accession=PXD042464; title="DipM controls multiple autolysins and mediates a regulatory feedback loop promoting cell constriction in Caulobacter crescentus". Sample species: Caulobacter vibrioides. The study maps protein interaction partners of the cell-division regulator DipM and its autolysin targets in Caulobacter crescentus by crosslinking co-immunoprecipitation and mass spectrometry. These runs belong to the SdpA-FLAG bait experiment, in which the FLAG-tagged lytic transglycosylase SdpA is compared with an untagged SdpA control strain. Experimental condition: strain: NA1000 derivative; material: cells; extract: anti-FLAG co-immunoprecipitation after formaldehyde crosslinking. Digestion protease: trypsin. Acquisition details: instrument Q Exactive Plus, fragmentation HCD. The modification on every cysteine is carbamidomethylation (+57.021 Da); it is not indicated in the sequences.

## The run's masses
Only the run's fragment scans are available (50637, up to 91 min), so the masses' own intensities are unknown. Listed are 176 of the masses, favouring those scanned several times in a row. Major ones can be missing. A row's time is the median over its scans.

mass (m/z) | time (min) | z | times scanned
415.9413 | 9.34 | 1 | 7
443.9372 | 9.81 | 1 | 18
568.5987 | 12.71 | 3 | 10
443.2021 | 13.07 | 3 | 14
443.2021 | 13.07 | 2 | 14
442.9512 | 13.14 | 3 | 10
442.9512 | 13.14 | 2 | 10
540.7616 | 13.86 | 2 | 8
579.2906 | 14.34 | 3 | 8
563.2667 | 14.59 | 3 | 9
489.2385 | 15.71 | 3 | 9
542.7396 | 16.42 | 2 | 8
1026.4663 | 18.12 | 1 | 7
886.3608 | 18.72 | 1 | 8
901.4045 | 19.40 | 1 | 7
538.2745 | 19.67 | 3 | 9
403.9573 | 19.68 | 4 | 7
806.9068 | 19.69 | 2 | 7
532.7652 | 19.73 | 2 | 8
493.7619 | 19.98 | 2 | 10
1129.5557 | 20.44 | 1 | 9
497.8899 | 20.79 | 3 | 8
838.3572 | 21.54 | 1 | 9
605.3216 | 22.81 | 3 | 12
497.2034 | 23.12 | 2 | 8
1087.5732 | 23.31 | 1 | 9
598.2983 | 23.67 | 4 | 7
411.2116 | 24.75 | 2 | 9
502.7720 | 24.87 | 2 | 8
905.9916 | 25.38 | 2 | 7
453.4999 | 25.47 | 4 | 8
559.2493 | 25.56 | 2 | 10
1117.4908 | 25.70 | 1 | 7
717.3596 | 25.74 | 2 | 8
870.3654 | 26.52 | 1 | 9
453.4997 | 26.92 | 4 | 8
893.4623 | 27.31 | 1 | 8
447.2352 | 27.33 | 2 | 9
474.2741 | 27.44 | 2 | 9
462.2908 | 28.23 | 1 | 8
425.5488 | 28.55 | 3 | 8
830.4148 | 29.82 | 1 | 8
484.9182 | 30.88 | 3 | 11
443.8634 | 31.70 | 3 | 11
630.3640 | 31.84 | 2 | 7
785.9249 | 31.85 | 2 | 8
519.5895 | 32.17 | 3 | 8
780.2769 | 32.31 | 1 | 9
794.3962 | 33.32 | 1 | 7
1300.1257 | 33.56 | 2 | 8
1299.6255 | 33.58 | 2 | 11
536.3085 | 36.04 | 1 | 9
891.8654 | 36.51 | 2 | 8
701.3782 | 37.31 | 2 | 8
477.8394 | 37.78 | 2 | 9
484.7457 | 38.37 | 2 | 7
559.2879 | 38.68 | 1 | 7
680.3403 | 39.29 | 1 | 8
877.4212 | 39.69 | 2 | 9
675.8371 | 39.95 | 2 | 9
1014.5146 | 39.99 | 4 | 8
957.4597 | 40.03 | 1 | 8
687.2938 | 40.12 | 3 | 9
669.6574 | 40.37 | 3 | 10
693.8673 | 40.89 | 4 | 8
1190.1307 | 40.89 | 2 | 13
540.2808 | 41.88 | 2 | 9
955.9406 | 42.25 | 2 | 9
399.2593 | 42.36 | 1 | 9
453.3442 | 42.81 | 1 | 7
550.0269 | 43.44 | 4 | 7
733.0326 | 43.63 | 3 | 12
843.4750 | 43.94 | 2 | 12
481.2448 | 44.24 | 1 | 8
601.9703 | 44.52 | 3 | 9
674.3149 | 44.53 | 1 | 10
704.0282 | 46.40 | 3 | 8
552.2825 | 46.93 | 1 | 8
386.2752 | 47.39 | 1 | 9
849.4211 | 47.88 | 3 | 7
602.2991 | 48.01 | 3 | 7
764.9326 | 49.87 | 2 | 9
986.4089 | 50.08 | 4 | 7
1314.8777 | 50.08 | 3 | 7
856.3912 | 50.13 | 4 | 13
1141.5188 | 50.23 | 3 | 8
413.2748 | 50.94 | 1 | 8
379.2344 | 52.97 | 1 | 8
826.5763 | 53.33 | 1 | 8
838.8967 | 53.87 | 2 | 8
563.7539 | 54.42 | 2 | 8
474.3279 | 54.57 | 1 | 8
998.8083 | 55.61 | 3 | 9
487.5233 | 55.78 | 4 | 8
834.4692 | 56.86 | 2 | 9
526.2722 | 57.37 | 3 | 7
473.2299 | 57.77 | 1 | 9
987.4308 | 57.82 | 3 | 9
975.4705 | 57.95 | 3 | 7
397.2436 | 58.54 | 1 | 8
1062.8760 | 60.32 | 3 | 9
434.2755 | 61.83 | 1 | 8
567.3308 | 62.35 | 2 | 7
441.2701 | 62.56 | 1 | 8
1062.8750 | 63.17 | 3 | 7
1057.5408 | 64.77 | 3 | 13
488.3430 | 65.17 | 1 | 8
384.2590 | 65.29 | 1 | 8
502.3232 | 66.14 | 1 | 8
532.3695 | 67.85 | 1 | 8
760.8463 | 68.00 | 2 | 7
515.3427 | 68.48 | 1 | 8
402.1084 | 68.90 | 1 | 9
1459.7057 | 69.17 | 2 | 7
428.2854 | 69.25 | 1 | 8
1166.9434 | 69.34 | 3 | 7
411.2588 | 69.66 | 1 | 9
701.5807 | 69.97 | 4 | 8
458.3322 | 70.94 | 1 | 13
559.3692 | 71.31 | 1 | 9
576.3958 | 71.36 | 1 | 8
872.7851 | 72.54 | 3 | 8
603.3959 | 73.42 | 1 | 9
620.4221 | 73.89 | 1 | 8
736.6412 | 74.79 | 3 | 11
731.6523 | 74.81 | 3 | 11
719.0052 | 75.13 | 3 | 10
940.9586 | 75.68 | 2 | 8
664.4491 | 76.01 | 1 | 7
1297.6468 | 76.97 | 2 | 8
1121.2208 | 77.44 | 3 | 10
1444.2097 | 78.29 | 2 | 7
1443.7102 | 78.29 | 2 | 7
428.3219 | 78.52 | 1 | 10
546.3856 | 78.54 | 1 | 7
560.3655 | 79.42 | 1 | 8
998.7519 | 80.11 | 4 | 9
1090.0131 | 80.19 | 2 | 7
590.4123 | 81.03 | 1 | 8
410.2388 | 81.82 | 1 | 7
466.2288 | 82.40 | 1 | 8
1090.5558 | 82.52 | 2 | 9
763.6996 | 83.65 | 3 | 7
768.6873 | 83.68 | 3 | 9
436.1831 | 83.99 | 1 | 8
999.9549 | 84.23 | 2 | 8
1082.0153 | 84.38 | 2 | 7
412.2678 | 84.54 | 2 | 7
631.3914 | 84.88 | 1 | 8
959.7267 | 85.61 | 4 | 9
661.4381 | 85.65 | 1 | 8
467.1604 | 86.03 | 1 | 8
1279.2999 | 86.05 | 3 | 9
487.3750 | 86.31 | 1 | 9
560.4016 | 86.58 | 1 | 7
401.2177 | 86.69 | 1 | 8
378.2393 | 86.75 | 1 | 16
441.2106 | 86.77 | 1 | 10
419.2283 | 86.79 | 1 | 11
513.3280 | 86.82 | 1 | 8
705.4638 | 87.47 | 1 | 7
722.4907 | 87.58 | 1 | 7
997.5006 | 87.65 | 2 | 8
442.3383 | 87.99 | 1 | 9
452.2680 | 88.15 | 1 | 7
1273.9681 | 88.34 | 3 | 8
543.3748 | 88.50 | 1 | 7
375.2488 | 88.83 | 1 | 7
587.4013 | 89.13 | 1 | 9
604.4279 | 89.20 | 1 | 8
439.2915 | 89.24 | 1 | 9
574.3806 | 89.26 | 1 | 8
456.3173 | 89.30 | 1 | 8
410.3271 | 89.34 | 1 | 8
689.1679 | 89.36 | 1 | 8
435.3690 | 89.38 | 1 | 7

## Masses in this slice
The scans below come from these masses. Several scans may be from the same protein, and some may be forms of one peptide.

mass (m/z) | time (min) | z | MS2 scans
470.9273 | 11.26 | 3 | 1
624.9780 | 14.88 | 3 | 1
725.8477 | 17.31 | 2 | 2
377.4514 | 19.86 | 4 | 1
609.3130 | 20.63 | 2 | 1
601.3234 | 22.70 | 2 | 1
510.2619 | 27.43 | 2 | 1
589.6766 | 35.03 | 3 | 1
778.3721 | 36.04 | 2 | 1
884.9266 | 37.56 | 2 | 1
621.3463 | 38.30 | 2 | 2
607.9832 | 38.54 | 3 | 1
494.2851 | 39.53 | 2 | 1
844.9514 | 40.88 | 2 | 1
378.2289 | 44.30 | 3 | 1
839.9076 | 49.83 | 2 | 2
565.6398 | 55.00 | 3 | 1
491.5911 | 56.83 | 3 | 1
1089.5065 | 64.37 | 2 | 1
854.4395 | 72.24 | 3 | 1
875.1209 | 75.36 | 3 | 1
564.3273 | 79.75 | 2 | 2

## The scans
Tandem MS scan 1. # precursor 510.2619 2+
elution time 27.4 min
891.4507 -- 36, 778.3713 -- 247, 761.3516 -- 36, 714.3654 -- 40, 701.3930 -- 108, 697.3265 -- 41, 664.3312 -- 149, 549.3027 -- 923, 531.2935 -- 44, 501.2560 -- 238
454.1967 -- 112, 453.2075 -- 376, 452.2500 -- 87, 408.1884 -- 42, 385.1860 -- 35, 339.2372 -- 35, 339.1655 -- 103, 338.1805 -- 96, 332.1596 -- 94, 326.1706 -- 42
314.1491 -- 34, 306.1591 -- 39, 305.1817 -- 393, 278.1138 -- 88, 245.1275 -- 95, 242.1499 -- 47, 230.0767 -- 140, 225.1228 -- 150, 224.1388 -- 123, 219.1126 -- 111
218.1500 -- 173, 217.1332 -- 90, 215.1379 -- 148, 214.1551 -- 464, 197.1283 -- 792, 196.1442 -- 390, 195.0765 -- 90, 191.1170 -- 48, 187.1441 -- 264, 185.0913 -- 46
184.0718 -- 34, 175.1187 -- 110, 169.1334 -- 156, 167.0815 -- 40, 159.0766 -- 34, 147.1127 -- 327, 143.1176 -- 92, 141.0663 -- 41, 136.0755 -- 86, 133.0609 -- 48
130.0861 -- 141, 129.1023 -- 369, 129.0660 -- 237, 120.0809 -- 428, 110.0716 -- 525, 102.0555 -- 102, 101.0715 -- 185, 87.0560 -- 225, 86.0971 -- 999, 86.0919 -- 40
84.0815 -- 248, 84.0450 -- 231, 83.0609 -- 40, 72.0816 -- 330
Explained peaks: 147.1127 (y1 +K), 218.1500 (y2 +A), 305.1817 (y3 +S), 452.2500 (y4 +F), 549.3027 (y5 +P), 664.3312 (y6 +D), 778.3713 (y7 +N), 891.4507 (y8 +I), 242.1499 (b2 +QI), 129.1023 (y1-H2O), 130.0861 (y1-NH3), 531.2935 (y5-H2O), 761.3516 (y7-NH3), 224.1388 (b2-H2O), 225.1228 (b2-NH3), 338.1805 (b3-H2O), 339.1655 (b3-NH3), 453.2075 (b4-H2O), 454.1967 (b4-NH3), 697.3265 (b6-H2O), 101.0715 (a1), 214.1551 (a2), 501.2560 (p-H2O++), 141.0663 (internal SA-H2O), 159.0766 (internal SA), 217.1332 (internal PF-CO), 230.0767 (internal ND), 245.1275 (internal PF), 314.1491 (internal PFS-H2O), 332.1596 (internal PFS), 84.0450 (Q-NH3 immonium), 84.0815 (K-NH3 immonium), 86.0971 (L/I immonium), 87.0560 (N immonium), 120.0809 (F immonium)
Peptide: QINDPFSAK
Probability correct: 99%
From: Ribosomal RNA large subunit methyltransferase E (rlmE, Q9A7V4)

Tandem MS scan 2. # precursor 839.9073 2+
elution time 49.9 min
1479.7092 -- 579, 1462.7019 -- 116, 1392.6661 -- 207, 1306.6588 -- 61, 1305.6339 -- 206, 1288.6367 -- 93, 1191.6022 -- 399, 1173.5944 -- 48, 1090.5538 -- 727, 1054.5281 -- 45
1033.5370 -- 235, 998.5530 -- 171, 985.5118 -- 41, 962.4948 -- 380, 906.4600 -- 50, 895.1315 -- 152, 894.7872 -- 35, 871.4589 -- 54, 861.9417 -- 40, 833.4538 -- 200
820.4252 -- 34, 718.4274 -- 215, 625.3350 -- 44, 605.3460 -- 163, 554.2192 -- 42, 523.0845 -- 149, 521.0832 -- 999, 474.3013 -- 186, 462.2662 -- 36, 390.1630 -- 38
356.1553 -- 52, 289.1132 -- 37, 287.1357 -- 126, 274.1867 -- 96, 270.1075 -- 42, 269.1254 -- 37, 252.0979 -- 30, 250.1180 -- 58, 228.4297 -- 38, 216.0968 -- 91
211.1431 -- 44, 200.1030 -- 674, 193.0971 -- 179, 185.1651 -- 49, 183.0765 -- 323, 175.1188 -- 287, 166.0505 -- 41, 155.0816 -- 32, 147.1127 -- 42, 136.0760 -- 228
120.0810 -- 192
Explained peaks: 175.1188 (y1 +R), 274.1867 (y2 +V), 474.3013 (y4 +SL), 605.3460 (y5 +M), 718.4274 (y6 +L), 833.4538 (y7 +D), 962.4948 (y8 +E), 1033.5370 (y9 +A), 1090.5538 (y10 +G), 1191.6022 (y11 +T), 1305.6339 (y12 +N), 1392.6661 (y13 +S), 1479.7092 (y14 +S), 200.1030 (b2 +AQ), 287.1357 (b3 +S), 1173.5944 (y11-H2O), 183.0765 (b2-NH3), 269.1254 (b3-H2O), 270.1075 (b3-NH3), 356.1553 (b4-H2O), 216.0968 (internal QS), 289.1132 (internal SSN), 390.1630 (internal SSNT)
Peptide: AQSSNTGAEDLMSLVR
Probability correct: 99%
From: DUF2059 domain-containing protein (CCNA_02944, A0A0H3CB21)

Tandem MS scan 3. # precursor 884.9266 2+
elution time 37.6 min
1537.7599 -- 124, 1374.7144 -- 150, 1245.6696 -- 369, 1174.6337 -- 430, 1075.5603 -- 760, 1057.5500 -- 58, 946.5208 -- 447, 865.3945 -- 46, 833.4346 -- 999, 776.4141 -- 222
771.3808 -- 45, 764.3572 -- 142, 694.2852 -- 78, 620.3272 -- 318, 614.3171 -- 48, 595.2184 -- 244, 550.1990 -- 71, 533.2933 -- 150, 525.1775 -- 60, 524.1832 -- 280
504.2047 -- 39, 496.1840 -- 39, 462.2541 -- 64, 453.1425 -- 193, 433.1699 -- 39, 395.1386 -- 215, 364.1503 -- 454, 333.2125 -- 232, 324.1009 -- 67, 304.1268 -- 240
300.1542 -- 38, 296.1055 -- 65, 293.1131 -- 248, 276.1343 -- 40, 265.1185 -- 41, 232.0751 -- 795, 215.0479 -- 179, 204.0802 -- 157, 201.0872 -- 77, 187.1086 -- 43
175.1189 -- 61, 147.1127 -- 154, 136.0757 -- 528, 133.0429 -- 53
Explained peaks: 147.1127 (y1 +K), 333.2125 (y3 +SV), 462.2541 (y4 +E), 533.2933 (y5 +A), 620.3272 (y6 +S), 776.4141 (y8 +GV), 833.4346 (y9 +G), 946.5208 (y10 +L), 1075.5603 (y11 +E), 1174.6337 (y12 +V), 1245.6696 (y13 +A), 1374.7144 (y14 +E), 1537.7599 (y15 +Y), 232.0751 (b2 +AC), 395.1386 (b3 +Y), 524.1832 (b4 +E), 595.2184 (b5 +A), 694.2852 (b6 +V), 1057.5500 (y11-H2O), 204.0802 (a2), 496.1840 (a4), 187.1086 (internal VS), 201.0872 (internal EA), 265.1185 (internal YE-CO), 293.1131 (internal YE), 296.1055 (internal CY-CO), 300.1542 (internal EAV), 324.1009 (internal CY), 364.1503 (internal YEA), 453.1425 (internal CYE), 133.0429 (C(cam) immonium), 136.0757 (Y immonium)
Peptide: ACYEAVELGGVSAESVK
Probability correct: 99%
From: DUF2059 domain-containing protein (CCNA_02944, A0A0H3CB21)

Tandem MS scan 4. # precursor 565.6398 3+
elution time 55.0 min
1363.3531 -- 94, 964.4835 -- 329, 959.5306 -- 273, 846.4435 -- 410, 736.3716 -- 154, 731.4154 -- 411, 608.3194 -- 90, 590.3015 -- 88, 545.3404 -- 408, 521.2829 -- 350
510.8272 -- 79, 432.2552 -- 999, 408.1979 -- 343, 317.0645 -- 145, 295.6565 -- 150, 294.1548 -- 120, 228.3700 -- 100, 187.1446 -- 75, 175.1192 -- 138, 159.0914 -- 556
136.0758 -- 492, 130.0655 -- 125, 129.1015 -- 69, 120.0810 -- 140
Explained peaks: 175.1192 (y1 +R), 432.2552 (y4 +GSI), 545.3404 (y5 +I), 731.4154 (y6 +W), 846.4435 (y7 +D), 959.5306 (y8 +L), 294.1548 (b3 +HGV), 408.1979 (b4 +N), 521.2829 (b5 +I), 608.3194 (b6 +S), 736.3716 (b7 +Q), 964.4835 (b9 +LD), 590.3015 (b6-H2O), 295.6565 (b6-H2O++), 159.0914 (W immonium)
Peptide: HGVNISQLDWIGSIR
Probability correct: 99%
From: Stomatin/prohibitin-related protein (CCNA_02619, A0A0H3CA87)

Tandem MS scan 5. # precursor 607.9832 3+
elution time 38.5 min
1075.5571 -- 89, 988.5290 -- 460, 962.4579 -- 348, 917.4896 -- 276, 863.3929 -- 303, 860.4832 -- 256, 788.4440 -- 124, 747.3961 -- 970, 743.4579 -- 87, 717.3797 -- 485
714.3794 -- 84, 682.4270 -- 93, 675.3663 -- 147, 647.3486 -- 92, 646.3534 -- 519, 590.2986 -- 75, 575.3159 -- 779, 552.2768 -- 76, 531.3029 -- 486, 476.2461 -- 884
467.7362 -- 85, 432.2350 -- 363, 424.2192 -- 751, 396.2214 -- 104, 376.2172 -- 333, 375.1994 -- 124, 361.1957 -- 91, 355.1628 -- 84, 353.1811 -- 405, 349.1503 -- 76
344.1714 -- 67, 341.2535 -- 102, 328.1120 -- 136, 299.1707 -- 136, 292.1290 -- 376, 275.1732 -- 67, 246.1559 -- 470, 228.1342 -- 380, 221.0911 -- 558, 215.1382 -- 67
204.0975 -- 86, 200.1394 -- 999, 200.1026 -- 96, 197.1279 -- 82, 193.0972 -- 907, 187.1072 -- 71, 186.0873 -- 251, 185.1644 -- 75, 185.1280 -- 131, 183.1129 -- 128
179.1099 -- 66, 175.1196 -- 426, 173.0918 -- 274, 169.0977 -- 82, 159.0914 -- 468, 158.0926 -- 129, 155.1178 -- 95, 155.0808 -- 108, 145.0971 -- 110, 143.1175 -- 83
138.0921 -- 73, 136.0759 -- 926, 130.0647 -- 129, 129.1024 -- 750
Explained peaks: 175.1196 (y1 +R), 246.1559 (y2 +A), 375.1994 (y3 +E), 476.2461 (y4 +T), 575.3159 (y5 +V), 646.3534 (y6 +A), 747.3961 (y7 +T), 860.4832 (y8 +L), 221.0911 (b2 +GY), 292.1290 (b3 +A), 863.3929 (b8), 962.4579 (b9 +V), 158.0926 (y1-NH3), 193.0972 (a2), 145.0971 (internal TA-CO), 155.0808 (internal TA-H2O), 173.0918 (internal TA), 197.1279 (internal LT-H2O), 200.1026 (internal AQ), 215.1382 (internal LT), 136.0759 (Y immonium)
Peptide: GYAAQEKDVLTAVTEAR
Probability correct: 99%
From: LemA protein (CCNA_03568, A0A0H3CDF3)
Looks chimeric with: KIVSDGNGM[+15.9949]NAWVAWR (3+, m/z 607.30): 341.2535 (b3), 361.1957 (y2), 432.2350 (y3), 531.3029 (y4), 714.3794 (b7), 717.3797 (y5)

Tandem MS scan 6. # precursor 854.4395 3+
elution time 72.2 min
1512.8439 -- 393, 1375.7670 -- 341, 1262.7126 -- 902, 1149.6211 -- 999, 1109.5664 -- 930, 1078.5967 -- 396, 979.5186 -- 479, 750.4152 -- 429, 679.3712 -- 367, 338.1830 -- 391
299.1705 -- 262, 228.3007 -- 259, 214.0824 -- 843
Explained peaks: 338.1830 (y2 +YR), 679.3712 (y5 +IVE), 750.4152 (y6 +A), 979.5186 (y8 +TQ), 1078.5967 (y9 +V), 1149.6211 (y10 +A), 1262.7126 (y11 +L), 1375.7670 (y12 +I), 1512.8439 (y13 +H), 214.0824 (b3-H2O)
Peptide: GSSLDGAFNEAHILAVTQAIVEYR
Probability correct: 90%
From: Phosphoglucomutase (CCNA_00083, A0A0H3C2P3)

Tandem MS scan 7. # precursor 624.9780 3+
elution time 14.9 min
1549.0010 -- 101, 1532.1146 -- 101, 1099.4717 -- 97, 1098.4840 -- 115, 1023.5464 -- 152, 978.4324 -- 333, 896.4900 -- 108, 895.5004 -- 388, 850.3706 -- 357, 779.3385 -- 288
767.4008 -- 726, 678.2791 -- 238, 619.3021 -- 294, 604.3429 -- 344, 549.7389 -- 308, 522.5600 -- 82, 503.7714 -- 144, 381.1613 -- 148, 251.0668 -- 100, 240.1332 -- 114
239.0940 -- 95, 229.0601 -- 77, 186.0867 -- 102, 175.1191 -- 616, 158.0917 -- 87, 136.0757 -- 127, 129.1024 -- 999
Explained peaks: 175.1191 (y1 +R), 604.3429 (y5), 767.4008 (y6 +Y), 895.5004 (y7 +K), 1023.5464 (y8 +Q), 678.2791 (b5), 779.3385 (b6 +T), 850.3706 (b7 +A), 978.4324 (b8 +Q), 158.0917 (y1-NH3), 503.7714 (y8-NH3++), 381.1613 (b6-H2O++), 619.3021 (p-NH3+++), 136.0757 (Y immonium)
Peptide: RDYNETAQKYNTTLR
Probability correct: 99%
From: LemA protein (CCNA_03568, A0A0H3CDF3)

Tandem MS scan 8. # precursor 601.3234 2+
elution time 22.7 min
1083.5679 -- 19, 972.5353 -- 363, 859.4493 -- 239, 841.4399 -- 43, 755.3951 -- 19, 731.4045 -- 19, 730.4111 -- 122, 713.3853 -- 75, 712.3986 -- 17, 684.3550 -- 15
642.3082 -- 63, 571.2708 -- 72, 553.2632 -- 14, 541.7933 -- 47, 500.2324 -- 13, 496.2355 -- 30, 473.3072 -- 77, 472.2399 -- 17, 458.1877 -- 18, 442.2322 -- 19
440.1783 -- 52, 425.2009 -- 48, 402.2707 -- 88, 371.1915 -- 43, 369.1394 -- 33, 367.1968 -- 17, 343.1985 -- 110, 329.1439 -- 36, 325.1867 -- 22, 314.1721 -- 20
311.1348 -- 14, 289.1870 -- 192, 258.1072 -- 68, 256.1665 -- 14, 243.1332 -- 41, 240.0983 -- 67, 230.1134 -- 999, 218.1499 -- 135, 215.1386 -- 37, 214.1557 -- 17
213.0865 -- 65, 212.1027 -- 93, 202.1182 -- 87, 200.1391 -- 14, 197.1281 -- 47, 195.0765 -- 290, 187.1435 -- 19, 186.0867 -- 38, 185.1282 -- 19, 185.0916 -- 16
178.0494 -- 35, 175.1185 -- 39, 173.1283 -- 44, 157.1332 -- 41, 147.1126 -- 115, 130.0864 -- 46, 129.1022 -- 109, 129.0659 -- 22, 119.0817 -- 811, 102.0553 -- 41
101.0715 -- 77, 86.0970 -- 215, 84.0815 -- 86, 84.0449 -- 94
Explained peaks: 147.1126 (y1 +K), 218.1499 (y2 +A), 289.1870 (y3 +A), 402.2707 (y4 +L), 473.3072 (y5 +A), 730.4111 (y7 +QE), 859.4493 (y8 +E), 972.5353 (y9 +L), 230.1134 (b2 +TQ), 343.1985 (b3 +L), 472.2399 (b4 +E), 129.1022 (y1-H2O), 130.0864 (y1-NH3), 200.1391 (y2-H2O), 712.3986 (y7-H2O), 713.3853 (y7-NH3), 841.4399 (y8-H2O), 1083.5679 (y10-NH3), 541.7933 (y10-H2O++), 212.1027 (b2-H2O), 213.0865 (b2-NH3), 325.1867 (b3-H2O), 202.1182 (a2), 157.1332 (internal AL-CO), 185.1282 (internal AL), 215.1386 (internal LE-CO), 240.0983 (internal EQ-H2O), 243.1332 (internal LE), 256.1665 (internal ALA), 258.1072 (internal EQ), 311.1348 (internal QEA-H2O), 314.1721 (internal EAL), 329.1439 (internal QEA), 371.1915 (internal QLE), 442.2322 (internal QEAL), 458.1877 (internal EQEA), 500.2324 (internal LEQE), 84.0449 (E-H2O immonium), 84.0815 (K-NH3 immonium), 86.0970 (L/I immonium), 101.0715 (Q immonium), 102.0553 (E immonium)
Peptide: TQLEQEALAAK
Probability correct: 99%
From: Stomatin/prohibitin-related protein (CCNA_02619, A0A0H3CA87)

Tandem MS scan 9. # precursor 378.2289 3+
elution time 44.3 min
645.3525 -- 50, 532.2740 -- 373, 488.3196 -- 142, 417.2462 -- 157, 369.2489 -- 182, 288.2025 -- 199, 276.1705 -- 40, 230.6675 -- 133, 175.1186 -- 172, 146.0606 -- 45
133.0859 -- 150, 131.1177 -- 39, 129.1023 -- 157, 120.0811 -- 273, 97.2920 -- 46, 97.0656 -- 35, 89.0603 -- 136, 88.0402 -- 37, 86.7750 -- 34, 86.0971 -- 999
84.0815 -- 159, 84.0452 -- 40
Explained peaks: 175.1186 (y1 +R), 288.2025 (y2 +L), 417.2462 (y3 +E), 532.2740 (y4 +D), 645.3525 (y5 +I), 276.1705 (b2 +FK), 488.3196 (b4 +LV), 84.0452 (E-H2O immonium), 84.0815 (K-NH3 immonium), 86.0971 (L/I immonium), 88.0402 (D immonium), 120.0811 (F immonium)
Peptide: FKLVIDELR
Probability correct: 99%
From: Response regulator PleD (pleD, B8GZM2)

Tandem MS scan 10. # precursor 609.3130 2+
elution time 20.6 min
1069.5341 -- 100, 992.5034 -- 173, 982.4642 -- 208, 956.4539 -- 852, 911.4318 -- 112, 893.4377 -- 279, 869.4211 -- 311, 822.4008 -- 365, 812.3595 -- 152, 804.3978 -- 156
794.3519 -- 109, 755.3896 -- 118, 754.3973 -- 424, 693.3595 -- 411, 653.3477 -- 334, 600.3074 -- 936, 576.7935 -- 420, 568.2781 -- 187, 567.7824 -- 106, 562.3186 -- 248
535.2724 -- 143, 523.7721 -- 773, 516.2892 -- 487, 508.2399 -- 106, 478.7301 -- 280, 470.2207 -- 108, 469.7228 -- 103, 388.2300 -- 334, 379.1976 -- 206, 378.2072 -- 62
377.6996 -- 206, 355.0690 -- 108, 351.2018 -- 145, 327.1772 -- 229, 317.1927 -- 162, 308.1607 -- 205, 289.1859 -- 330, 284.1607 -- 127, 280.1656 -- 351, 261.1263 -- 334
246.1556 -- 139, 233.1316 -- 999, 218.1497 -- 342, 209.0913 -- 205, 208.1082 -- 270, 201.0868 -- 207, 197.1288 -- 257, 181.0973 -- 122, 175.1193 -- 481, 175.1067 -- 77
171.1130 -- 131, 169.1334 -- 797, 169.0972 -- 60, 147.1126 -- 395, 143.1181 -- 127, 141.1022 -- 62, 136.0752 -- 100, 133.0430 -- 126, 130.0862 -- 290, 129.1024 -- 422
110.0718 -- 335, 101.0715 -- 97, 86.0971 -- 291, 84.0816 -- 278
Explained peaks: 147.1126 (y1 +K), 218.1497 (y2 +A), 289.1859 (y3 +A), 562.3186 (y6 +SSV), 693.3595 (y7 +M), 822.4008 (y8 +E), 893.4377 (y9 +A), 992.5034 (y10 +V), 129.1024 (y1-H2O), 130.0862 (y1-NH3), 804.3978 (y8-H2O), 208.1082 (b2-H2O), 209.0913 (b2-NH3), 308.1607 (b3-NH3), 379.1976 (b4-NH3), 508.2399 (b5-NH3), 812.3595 (b8-H2O), 911.4318 (b9-H2O), 982.4642 (b10-H2O), 101.0715 (a1), 600.3074 (p-H2O++), 84.0816 (K-NH3 immonium)
Peptide: QPVAEMSSVAAK
Probability correct: 99%
From: SalR-family ligand-binding transcriptional regulator (CCNA_02401, A0A0H3CAD0)

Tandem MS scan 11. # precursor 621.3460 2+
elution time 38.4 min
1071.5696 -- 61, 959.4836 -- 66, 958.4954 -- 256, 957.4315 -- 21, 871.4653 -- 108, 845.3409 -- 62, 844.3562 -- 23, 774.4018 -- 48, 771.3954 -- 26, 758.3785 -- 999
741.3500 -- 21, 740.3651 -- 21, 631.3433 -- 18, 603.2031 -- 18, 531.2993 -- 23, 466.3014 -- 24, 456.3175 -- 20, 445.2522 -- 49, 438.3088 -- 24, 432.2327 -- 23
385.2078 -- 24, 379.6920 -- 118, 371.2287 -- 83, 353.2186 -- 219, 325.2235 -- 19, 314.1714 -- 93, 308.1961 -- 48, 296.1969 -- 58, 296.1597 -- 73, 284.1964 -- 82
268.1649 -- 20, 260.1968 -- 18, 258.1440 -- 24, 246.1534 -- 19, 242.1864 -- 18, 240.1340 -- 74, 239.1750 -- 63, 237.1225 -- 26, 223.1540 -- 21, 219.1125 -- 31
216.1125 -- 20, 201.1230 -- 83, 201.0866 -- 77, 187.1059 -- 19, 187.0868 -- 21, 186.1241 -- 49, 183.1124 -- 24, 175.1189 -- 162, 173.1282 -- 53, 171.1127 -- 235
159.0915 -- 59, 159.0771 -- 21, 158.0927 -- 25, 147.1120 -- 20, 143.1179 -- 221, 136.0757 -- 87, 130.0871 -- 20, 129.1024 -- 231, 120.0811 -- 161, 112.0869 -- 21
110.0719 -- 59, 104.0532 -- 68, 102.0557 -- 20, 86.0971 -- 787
Explained peaks: 175.1189 (y1 +R), 246.1534 (y2 +A), 445.2522 (y4 +QA), 758.3785 (y7 +PSE), 379.6920 (y7++), 871.4653 (y8 +L), 958.4954 (y9 +S), 1071.5696 (y10 +L), 171.1127 (b2 +GI), 284.1964 (b3 +L), 371.2287 (b4 +S), 158.0927 (y1-NH3), 740.3651 (y7-H2O), 741.3500 (y7-NH3), 353.2186 (b4-H2O), 466.3014 (b5-H2O), 143.1179 (a2), 173.1282 (internal LS-CO), 183.1124 (internal LS-H2O), 201.1230 (internal LS), 385.2078 (internal SLPS), 86.0971 (L/I immonium), 102.0557 (E immonium), 112.0869 (R-NH3 immonium)
Peptide: GILSLPSEQAAR
Probability correct: 99%
From: DUF2059 domain-containing protein (CCNA_02944, A0A0H3CB21)

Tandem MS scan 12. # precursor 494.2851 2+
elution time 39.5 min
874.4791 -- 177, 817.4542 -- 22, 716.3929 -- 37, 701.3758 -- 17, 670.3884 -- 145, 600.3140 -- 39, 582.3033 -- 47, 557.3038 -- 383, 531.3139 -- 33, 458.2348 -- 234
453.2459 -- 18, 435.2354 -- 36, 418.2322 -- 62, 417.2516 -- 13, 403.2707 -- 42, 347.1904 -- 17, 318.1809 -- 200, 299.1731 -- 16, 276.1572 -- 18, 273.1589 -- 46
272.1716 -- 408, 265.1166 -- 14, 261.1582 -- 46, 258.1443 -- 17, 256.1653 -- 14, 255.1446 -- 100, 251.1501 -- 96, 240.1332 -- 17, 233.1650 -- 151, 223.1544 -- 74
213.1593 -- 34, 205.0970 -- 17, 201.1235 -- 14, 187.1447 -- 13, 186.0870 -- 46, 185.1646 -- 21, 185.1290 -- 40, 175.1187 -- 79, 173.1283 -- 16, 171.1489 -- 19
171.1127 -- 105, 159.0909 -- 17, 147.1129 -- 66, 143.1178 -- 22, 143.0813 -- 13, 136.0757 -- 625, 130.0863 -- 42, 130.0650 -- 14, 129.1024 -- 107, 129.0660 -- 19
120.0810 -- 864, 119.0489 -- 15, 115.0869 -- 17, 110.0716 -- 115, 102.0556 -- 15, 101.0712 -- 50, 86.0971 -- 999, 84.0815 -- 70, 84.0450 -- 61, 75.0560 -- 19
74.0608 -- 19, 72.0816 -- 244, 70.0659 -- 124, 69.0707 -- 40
Explained peaks: 175.1187 (y1 +R), 272.1716 (y2 +P), 458.2348 (y4 +GE), 557.3038 (y5 +V), 670.3884 (y6 +I), 817.4542 (y7 +F), 874.4791 (y8 +G), 171.1127 (b2 +IG), 318.1809 (b3 +F), 716.3929 (b7), 255.1446 (y2-NH3), 143.1178 (a2), 185.1646 (internal IV-CO), 205.0970 (internal GF), 213.1593 (internal IV), 233.1650 (internal FI-CO), 261.1582 (internal FI), 417.2516 (internal GFIV), 70.0659 (P immonium), 72.0816 (V immonium), 84.0450 (E-H2O immonium), 86.0971 (L/I immonium), 102.0556 (E immonium), 120.0810 (F immonium)
Peptide: IGFIVGEPR
Probability correct: 99%
From: SalR-family ligand-binding transcriptional regulator (CCNA_02401, A0A0H3CAD0)

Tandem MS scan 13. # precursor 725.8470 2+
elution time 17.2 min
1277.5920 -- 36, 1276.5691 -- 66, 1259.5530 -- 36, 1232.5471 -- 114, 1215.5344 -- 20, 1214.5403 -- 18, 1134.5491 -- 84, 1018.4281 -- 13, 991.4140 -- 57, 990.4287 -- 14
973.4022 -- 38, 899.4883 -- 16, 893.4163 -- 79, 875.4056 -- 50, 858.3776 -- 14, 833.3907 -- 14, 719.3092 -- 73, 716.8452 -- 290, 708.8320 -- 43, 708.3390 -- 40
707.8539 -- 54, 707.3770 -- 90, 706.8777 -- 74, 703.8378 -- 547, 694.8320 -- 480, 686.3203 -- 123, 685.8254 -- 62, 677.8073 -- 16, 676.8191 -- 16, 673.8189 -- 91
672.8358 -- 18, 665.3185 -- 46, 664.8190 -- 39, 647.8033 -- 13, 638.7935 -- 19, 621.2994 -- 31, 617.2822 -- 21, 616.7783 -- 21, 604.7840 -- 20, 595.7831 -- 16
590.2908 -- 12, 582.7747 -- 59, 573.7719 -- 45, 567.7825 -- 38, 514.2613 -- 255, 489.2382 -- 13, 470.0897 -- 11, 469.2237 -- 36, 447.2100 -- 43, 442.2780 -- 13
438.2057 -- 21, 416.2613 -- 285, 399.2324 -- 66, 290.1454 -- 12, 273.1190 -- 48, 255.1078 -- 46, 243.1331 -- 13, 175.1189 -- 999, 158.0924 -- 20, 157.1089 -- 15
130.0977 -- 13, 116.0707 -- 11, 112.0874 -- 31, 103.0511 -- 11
Explained peaks: no assignments
Peptide: not identified

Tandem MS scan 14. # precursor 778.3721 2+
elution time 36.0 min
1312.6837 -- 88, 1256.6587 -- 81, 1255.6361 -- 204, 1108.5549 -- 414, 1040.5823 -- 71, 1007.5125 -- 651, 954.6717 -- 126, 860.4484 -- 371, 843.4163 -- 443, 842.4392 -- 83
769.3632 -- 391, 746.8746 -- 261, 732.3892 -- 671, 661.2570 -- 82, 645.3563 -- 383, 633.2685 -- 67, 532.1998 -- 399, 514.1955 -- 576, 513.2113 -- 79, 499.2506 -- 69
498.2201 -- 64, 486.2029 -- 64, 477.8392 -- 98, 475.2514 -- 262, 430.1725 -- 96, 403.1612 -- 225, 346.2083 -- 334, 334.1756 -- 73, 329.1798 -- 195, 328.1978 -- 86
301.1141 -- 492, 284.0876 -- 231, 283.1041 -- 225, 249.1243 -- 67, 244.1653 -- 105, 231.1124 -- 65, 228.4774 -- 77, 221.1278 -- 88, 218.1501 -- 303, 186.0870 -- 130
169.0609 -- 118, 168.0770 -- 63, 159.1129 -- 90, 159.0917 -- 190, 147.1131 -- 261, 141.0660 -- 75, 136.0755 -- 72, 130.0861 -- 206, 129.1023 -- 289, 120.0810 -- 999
Explained peaks: 147.1131 (y1 +K), 218.1501 (y2 +A), 346.2083 (y3 +Q), 475.2514 (y4 +E), 645.3563 (y6 +GL), 732.3892 (y7 +S), 860.4484 (y8 +Q), 1007.5125 (y9 +F), 1108.5549 (y10 +T), 1255.6361 (y11 +F), 186.0870 (b2 +QG), 301.1141 (b3 +D), 129.1023 (y1-H2O), 130.0861 (y1-NH3), 328.1978 (y3-H2O), 329.1798 (y3-NH3), 842.4392 (y8-H2O), 843.4163 (y8-NH3), 168.0770 (b2-H2O), 169.0609 (b2-NH3), 283.1041 (b3-H2O), 284.0876 (b3-NH3), 430.1725 (b4-H2O), 532.1998 (b5-NH3), 769.3632 (p-H2O++), 221.1278 (internal FT-CO), 231.1124 (internal FT-H2O), 249.1243 (internal FT), 120.0810 (F immonium)
Peptide: QGDFTFQSGLEQAK
Probability correct: 99%
From: SalR-family ligand-binding transcriptional regulator (CCNA_02401, A0A0H3CAD0)

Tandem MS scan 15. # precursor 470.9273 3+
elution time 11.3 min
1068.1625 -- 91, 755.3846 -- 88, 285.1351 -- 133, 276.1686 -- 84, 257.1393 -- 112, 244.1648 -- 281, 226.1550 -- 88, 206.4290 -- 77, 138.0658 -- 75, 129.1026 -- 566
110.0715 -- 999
Explained peaks: 244.1648 (y2 +PK), 285.1351 (b2 +HF), 755.3846 (b6), 129.1026 (y1-H2O), 226.1550 (y2-H2O), 257.1393 (a2), 276.1686 (internal FK), 110.0715 (H immonium)
Peptide: HFDKVQHFKPK
Probability correct: 90%
From: Ribosomal RNA large subunit methyltransferase E (rlmE, Q9A7V4)

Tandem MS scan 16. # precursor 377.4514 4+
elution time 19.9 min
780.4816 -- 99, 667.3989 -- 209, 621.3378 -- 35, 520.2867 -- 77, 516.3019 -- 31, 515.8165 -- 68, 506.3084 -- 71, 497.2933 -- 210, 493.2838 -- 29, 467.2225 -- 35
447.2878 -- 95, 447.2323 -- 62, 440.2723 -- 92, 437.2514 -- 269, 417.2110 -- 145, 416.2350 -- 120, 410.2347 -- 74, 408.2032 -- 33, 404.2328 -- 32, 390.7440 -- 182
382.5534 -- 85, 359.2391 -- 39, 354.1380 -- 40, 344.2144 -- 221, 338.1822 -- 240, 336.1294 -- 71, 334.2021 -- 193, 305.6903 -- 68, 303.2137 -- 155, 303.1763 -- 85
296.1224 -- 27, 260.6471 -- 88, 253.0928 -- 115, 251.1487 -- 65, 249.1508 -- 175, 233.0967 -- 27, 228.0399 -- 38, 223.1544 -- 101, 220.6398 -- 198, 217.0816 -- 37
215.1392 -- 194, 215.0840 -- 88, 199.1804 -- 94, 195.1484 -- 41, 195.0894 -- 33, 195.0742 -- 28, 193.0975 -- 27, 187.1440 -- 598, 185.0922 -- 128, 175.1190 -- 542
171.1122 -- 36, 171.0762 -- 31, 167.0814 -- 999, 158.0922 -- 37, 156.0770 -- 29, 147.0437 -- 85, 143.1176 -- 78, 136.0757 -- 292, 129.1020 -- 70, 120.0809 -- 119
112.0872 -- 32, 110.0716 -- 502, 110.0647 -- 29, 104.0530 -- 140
Explained peaks: 175.1190 (y1 +R), 303.2137 (y2 +K), 440.2723 (y3 +H), 220.6398 (y3++), 497.2933 (y4 +G), 249.1508 (y4++), 305.6903 (y5++ +L), 667.3989 (y6 +G), 334.2021 (y6++), 780.4816 (y7 +I), 390.7440 (y7++), 447.2878 (y8++ +L), 515.8165 (y9++ +H), 344.2144 (y9+++), 382.5534 (y10+++ +D), 416.2350 (y11+++ +T), 158.0922 (y1-NH3), 233.0967 (a2), 143.1176 (internal IG-CO), 171.1122 (internal IG), 195.0894 (internal GH), 217.0816 (internal TD), 223.1544 (internal HL-CO), 251.1487 (internal HL), 253.0928 (internal DH), 336.1294 (internal TDH-H2O), 354.1380 (internal TDH), 467.2225 (internal TDHL), 104.0530 (M immonium), 110.0716 (H immonium), 112.0872 (R-NH3 immonium)
Peptide: EMTDHLIGLGHKR
Probability correct: 99%
From: SalR-family ligand-binding transcriptional regulator (CCNA_02401, A0A0H3CAD0)

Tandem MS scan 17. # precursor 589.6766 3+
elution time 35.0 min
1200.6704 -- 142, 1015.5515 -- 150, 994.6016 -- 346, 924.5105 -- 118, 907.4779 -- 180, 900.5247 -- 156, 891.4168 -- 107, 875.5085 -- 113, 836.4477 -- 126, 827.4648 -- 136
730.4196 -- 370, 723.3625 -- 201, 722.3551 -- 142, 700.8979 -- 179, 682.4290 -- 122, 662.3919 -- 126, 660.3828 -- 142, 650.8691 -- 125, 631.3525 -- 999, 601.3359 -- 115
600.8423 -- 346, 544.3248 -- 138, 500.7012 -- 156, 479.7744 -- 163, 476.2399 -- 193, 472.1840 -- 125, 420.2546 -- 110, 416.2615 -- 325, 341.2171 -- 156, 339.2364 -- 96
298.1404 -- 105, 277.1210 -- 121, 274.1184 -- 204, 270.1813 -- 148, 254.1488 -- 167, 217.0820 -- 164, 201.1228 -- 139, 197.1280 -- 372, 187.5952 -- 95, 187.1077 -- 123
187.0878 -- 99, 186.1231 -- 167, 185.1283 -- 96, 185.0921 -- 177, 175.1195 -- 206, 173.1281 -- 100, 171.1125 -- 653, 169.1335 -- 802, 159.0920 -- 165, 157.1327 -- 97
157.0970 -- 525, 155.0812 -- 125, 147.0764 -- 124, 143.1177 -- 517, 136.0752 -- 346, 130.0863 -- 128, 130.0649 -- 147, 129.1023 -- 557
Explained peaks: 175.1195 (y1 +R), 416.2615 (y4 +GAI), 544.3248 (y5 +Q), 631.3525 (y6 +S), 730.4196 (y7 +V), 900.5247 (y9 +GI), 1015.5515 (y10 +D), 1200.6704 (y12 +GK), 600.8423 (y12++), 700.8979 (y14++ +TV), 827.4648 (y17++ +GPV), 171.1125 (b2 +LG), 924.5105 (b10), 907.4779 (b10-NH3), 143.1177 (a2), 254.1488 (internal GPV), 270.1813 (internal GIV)
Peptide: LGPVTVGKDGIVSQGAIR
Probability correct: 99%
From: Flagellar basal-body rod protein FlgF (flgF, Q06171)

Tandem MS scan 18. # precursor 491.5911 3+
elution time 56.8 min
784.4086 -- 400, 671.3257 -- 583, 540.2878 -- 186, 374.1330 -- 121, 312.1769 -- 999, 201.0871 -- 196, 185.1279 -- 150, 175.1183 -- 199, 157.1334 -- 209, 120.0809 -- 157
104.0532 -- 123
Explained peaks: 175.1183 (y1 +R), 312.1769 (y2 +H), 540.2878 (y4 +LD), 671.3257 (y5 +M), 784.4086 (y6 +L), 185.1279 (b2 +IA), 157.1334 (a2), 201.0871 (internal AE), 104.0532 (M immonium), 120.0809 (F immonium)
Peptide: IAEFDLLMLDHR
Probability correct: 99%
From: histidine kinase (CCNA_02409, A0A0H3C903)

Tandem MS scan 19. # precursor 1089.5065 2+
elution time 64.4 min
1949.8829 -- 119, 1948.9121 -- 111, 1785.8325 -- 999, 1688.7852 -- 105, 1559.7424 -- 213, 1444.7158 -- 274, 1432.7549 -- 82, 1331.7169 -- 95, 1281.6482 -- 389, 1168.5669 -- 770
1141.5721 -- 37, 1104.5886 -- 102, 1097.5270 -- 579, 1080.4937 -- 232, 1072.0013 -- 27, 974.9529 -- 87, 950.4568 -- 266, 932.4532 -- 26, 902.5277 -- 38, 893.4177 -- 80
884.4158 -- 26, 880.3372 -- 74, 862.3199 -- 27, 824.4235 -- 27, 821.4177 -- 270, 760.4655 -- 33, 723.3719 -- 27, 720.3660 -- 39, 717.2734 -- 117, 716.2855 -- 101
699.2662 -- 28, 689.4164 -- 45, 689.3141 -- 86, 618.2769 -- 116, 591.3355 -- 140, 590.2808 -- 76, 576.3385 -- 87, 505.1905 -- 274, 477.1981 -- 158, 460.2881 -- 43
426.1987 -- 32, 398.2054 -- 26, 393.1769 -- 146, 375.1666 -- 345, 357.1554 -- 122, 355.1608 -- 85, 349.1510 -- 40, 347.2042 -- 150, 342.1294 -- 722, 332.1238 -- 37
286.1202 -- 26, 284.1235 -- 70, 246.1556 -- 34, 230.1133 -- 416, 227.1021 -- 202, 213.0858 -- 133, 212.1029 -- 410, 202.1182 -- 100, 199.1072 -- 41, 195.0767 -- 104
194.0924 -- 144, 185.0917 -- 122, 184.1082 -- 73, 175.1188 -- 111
Explained peaks: 175.1188 (y1 +R), 246.1556 (y2 +A), 347.2042 (y3 +T), 460.2881 (y4 +I), 720.3660 (y6 +EM), 821.4177 (y7 +T), 950.4568 (y8 +E), 1097.5270 (y9 +F), 1168.5669 (y10 +A), 1281.6482 (y11 +L), 1444.7158 (y12 +Y), 1559.7424 (y13 +D), 1688.7852 (y14 +E), 1785.8325 (y15 +P), 893.4177 (y15++), 1948.9121 (y16 +Y), 974.9529 (y16++), 230.1133 (b2 +QT), 393.1769 (b3 +Y), 932.4532 (y8-H2O), 884.4158 (y15-H2O++), 212.1029 (b2-H2O), 213.0858 (b2-NH3), 375.1666 (b3-H2O), 716.2855 (b6-H2O), 717.2734 (b6-NH3), 880.3372 (b7-NH3), 202.1182 (a2), 1080.4937 (p-H2O++), 199.1072 (internal PE-CO), 227.1021 (internal PE), 342.1294 (internal PED), 505.1905 (internal YPED), 618.2769 (internal PEDYL), 689.3141 (internal PEDYLA)
Peptide: QTYPEDYLAFETEMITAR
Probability correct: 99%
From: DUF2059 domain-containing protein (CCNA_02944, A0A0H3CB21)
Looks chimeric with: APDAATTLTLDAYATQTQTGGLSDAAALTNTLK (3+, m/z 1089.22): 284.1235 (b3), 355.1608 (b4), 426.1987 (b5), 576.3385 (y5), 689.4164 (y6), 902.5277 (y9), 1104.5886 (y11), 1141.5721 (b12), 1331.7169 (y14), 1432.7549 (y15)

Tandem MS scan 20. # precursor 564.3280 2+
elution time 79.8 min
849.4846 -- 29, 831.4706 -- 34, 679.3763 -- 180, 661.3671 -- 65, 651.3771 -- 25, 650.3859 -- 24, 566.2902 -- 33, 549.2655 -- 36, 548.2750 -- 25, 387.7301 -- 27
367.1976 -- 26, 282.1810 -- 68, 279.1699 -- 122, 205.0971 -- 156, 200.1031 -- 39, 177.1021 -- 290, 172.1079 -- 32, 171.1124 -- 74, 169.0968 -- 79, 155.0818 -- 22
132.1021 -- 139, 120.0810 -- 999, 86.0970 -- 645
Explained peaks: 132.1021 (y1 +L), 279.1699 (y2 +F), 200.1031 (b2 +QA), 566.2902 (b6), 679.3763 (b7 +L), 849.4846 (b9 +LG), 549.2655 (b6-NH3), 661.3671 (b7-H2O), 831.4706 (b9-H2O), 172.1079 (a2), 169.0968 (internal AP), 171.1124 (internal LG), 177.1021 (internal GF-CO), 205.0971 (internal GF), 282.1810 (internal PAL), 367.1976 (internal APTP), 86.0970 (L/I immonium), 120.0810 (F immonium)
Peptide: QAPTPALLGFL
Probability correct: 99%
From: DUF2059 domain-containing protein (CCNA_02944, A0A0H3CB21)

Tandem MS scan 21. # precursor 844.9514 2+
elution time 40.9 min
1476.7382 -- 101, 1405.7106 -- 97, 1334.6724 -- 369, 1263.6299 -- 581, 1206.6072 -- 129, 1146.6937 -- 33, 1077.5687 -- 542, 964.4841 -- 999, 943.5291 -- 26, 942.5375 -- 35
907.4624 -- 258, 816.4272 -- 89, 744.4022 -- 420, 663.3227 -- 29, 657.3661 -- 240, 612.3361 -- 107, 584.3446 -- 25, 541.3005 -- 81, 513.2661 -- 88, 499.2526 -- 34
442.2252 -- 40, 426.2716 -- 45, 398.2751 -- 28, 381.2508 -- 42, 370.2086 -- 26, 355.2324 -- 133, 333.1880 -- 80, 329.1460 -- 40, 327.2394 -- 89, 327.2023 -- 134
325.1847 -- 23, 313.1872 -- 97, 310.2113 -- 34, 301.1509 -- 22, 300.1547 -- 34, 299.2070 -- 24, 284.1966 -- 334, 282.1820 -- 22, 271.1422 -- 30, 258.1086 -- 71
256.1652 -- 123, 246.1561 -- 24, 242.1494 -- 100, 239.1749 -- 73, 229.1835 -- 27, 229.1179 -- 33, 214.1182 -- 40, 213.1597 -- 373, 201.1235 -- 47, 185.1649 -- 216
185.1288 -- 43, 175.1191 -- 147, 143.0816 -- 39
Explained peaks: 175.1191 (y1 +R), 246.1561 (y2 +A), 333.1880 (y3 +S), 657.3661 (y6 +PNL), 744.4022 (y7 +S), 907.4624 (y8 +Y), 964.4841 (y9 +G), 1077.5687 (y10 +L), 1206.6072 (y11 +E), 1263.6299 (y12 +G), 1334.6724 (y13 +A), 1405.7106 (y14 +A), 1476.7382 (y15 +A), 213.1597 (b2 +VL), 284.1966 (b3 +A), 355.2324 (b4 +A), 426.2716 (b5 +A), 612.3361 (b7 +GE), 185.1649 (a2), 327.2394 (a4), 398.2751 (a5), 584.3446 (a7), 143.0816 (internal AA), 185.1288 (internal LA), 201.1235 (internal LS), 214.1182 (internal AAA), 256.1652 (internal LAA), 258.1086 (internal AGE), 271.1422 (internal AAAG), 300.1547 (internal GEL), 325.1847 (internal PNL), 327.2023 (internal LAAA), 329.1460 (internal AAGE)
Peptide: VLAAAGELGYSPNLSAR
Probability correct: 99%
From: SalR-family ligand-binding transcriptional regulator (CCNA_02401, A0A0H3CAD0)

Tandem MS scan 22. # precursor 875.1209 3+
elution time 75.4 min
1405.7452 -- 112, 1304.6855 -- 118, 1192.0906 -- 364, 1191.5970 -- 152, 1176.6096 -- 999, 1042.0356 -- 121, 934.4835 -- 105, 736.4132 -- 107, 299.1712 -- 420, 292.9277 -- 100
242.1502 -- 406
Explained peaks: 736.4132 (y6), 1176.6096 (y10), 1304.6855 (y11 +K), 1405.7452 (y12 +T), 934.4835 (y16++), 1042.0356 (y19++ +SGA), 1191.5970 (y22++ +GLE), 242.1502 (b2 +IQ), 299.1712 (b3 +G), 1192.0906 (y22++ 13C)
Peptide: IQGLESGASDFLTKPIDDVMLFAR
Probability correct: 90%
From: Response regulator PleD (pleD, B8GZM2)

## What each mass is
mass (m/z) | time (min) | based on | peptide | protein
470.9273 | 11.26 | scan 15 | HFDKVQHFKPK | rlmE
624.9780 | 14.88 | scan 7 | RDYNETAQKYNTTLR | LemA protein (A0A0H3CDF3)
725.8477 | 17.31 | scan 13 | unassigned | -
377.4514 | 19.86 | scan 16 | EMTDHLIGLGHKR | SalR-family ligand-binding transcriptional regulator (A0A0H3CAD0)
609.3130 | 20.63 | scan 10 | QPVAEMSSVAAK | SalR-family ligand-binding transcriptional regulator (A0A0H3CAD0)
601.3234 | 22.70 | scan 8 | TQLEQEALAAK | Stomatin/prohibitin-related protein (A0A0H3CA87)
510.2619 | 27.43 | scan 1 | QINDPFSAK | rlmE
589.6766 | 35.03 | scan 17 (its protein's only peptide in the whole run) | LGPVTVGKDGIVSQGAIR | flgF (rests on one peptide)
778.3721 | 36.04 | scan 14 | QGDFTFQSGLEQAK | SalR-family ligand-binding transcriptional regulator (A0A0H3CAD0)
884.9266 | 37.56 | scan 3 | ACYEAVELGGVSAESVK | DUF2059 domain-containing protein (A0A0H3CB21)
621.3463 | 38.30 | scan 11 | GILSLPSEQAAR | DUF2059 domain-containing protein (A0A0H3CB21)
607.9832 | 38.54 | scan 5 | GYAAQEKDVLTAVTEAR | LemA protein (A0A0H3CDF3)
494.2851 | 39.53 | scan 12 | IGFIVGEPR | SalR-family ligand-binding transcriptional regulator (A0A0H3CAD0)
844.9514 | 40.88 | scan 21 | VLAAAGELGYSPNLSAR | SalR-family ligand-binding transcriptional regulator (A0A0H3CAD0)
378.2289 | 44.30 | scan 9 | FKLVIDELR | pleD
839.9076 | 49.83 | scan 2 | AQSSNTGAEDLMSLVR | DUF2059 domain-containing protein (A0A0H3CB21)
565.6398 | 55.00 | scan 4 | HGVNISQLDWIGSIR | Stomatin/prohibitin-related protein (A0A0H3CA87)
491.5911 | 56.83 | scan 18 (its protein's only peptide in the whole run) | IAEFDLLMLDHR | histidine kinase (A0A0H3C903) (rests on one peptide)
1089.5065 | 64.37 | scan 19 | QTYPEDYLAFETEMITAR | DUF2059 domain-containing protein (A0A0H3CB21)
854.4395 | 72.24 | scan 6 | GSSLDGAFNEAHILAVTQAIVEYR | Phosphoglucomutase (A0A0H3C2P3)
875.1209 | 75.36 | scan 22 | IQGLESGASDFLTKPIDDVMLFAR | pleD
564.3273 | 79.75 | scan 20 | QAPTPALLGFL | DUF2059 domain-containing protein (A0A0H3CB21)

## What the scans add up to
- Scans 1 and 15: 2 peptides of Ribosomal RNA large subunit methyltransferase E (rlmE, Q9A7V4). These scans cover residues 36-44 and 197-207 of its 226 residues.
- Scans 2, 3, 11, 19 and 20: 5 peptides of DUF2059 domain-containing protein (CCNA_02944, A0A0H3CB21). These scans cover residues 43-76, 106-116, 133-149 and 231-242 of its 246 residues.
- Scans 4 and 8: 2 peptides of Stomatin/prohibitin-related protein (CCNA_02619, A0A0H3CA87). These scans cover residues 200-214 and 227-237 of its 301 residues.
- Scans 5 and 7: 2 peptides of LemA protein (CCNA_03568, A0A0H3CDF3). These scans cover residues 68-84 and 155-169 of its 216 residues.
- Scans 9 and 22: 2 peptides of Response regulator PleD (pleD, B8GZM2). These scans cover residues 92-115 and 122-130 of its 454 residues.
- Scans 10, 12, 14, 16 and 21: 5 peptides of SalR-family ligand-binding transcriptional regulator (CCNA_02401, A0A0H3CAD0). These scans cover residues 38-54, 180-201, 230-243 and 304-315 of its 350 residues.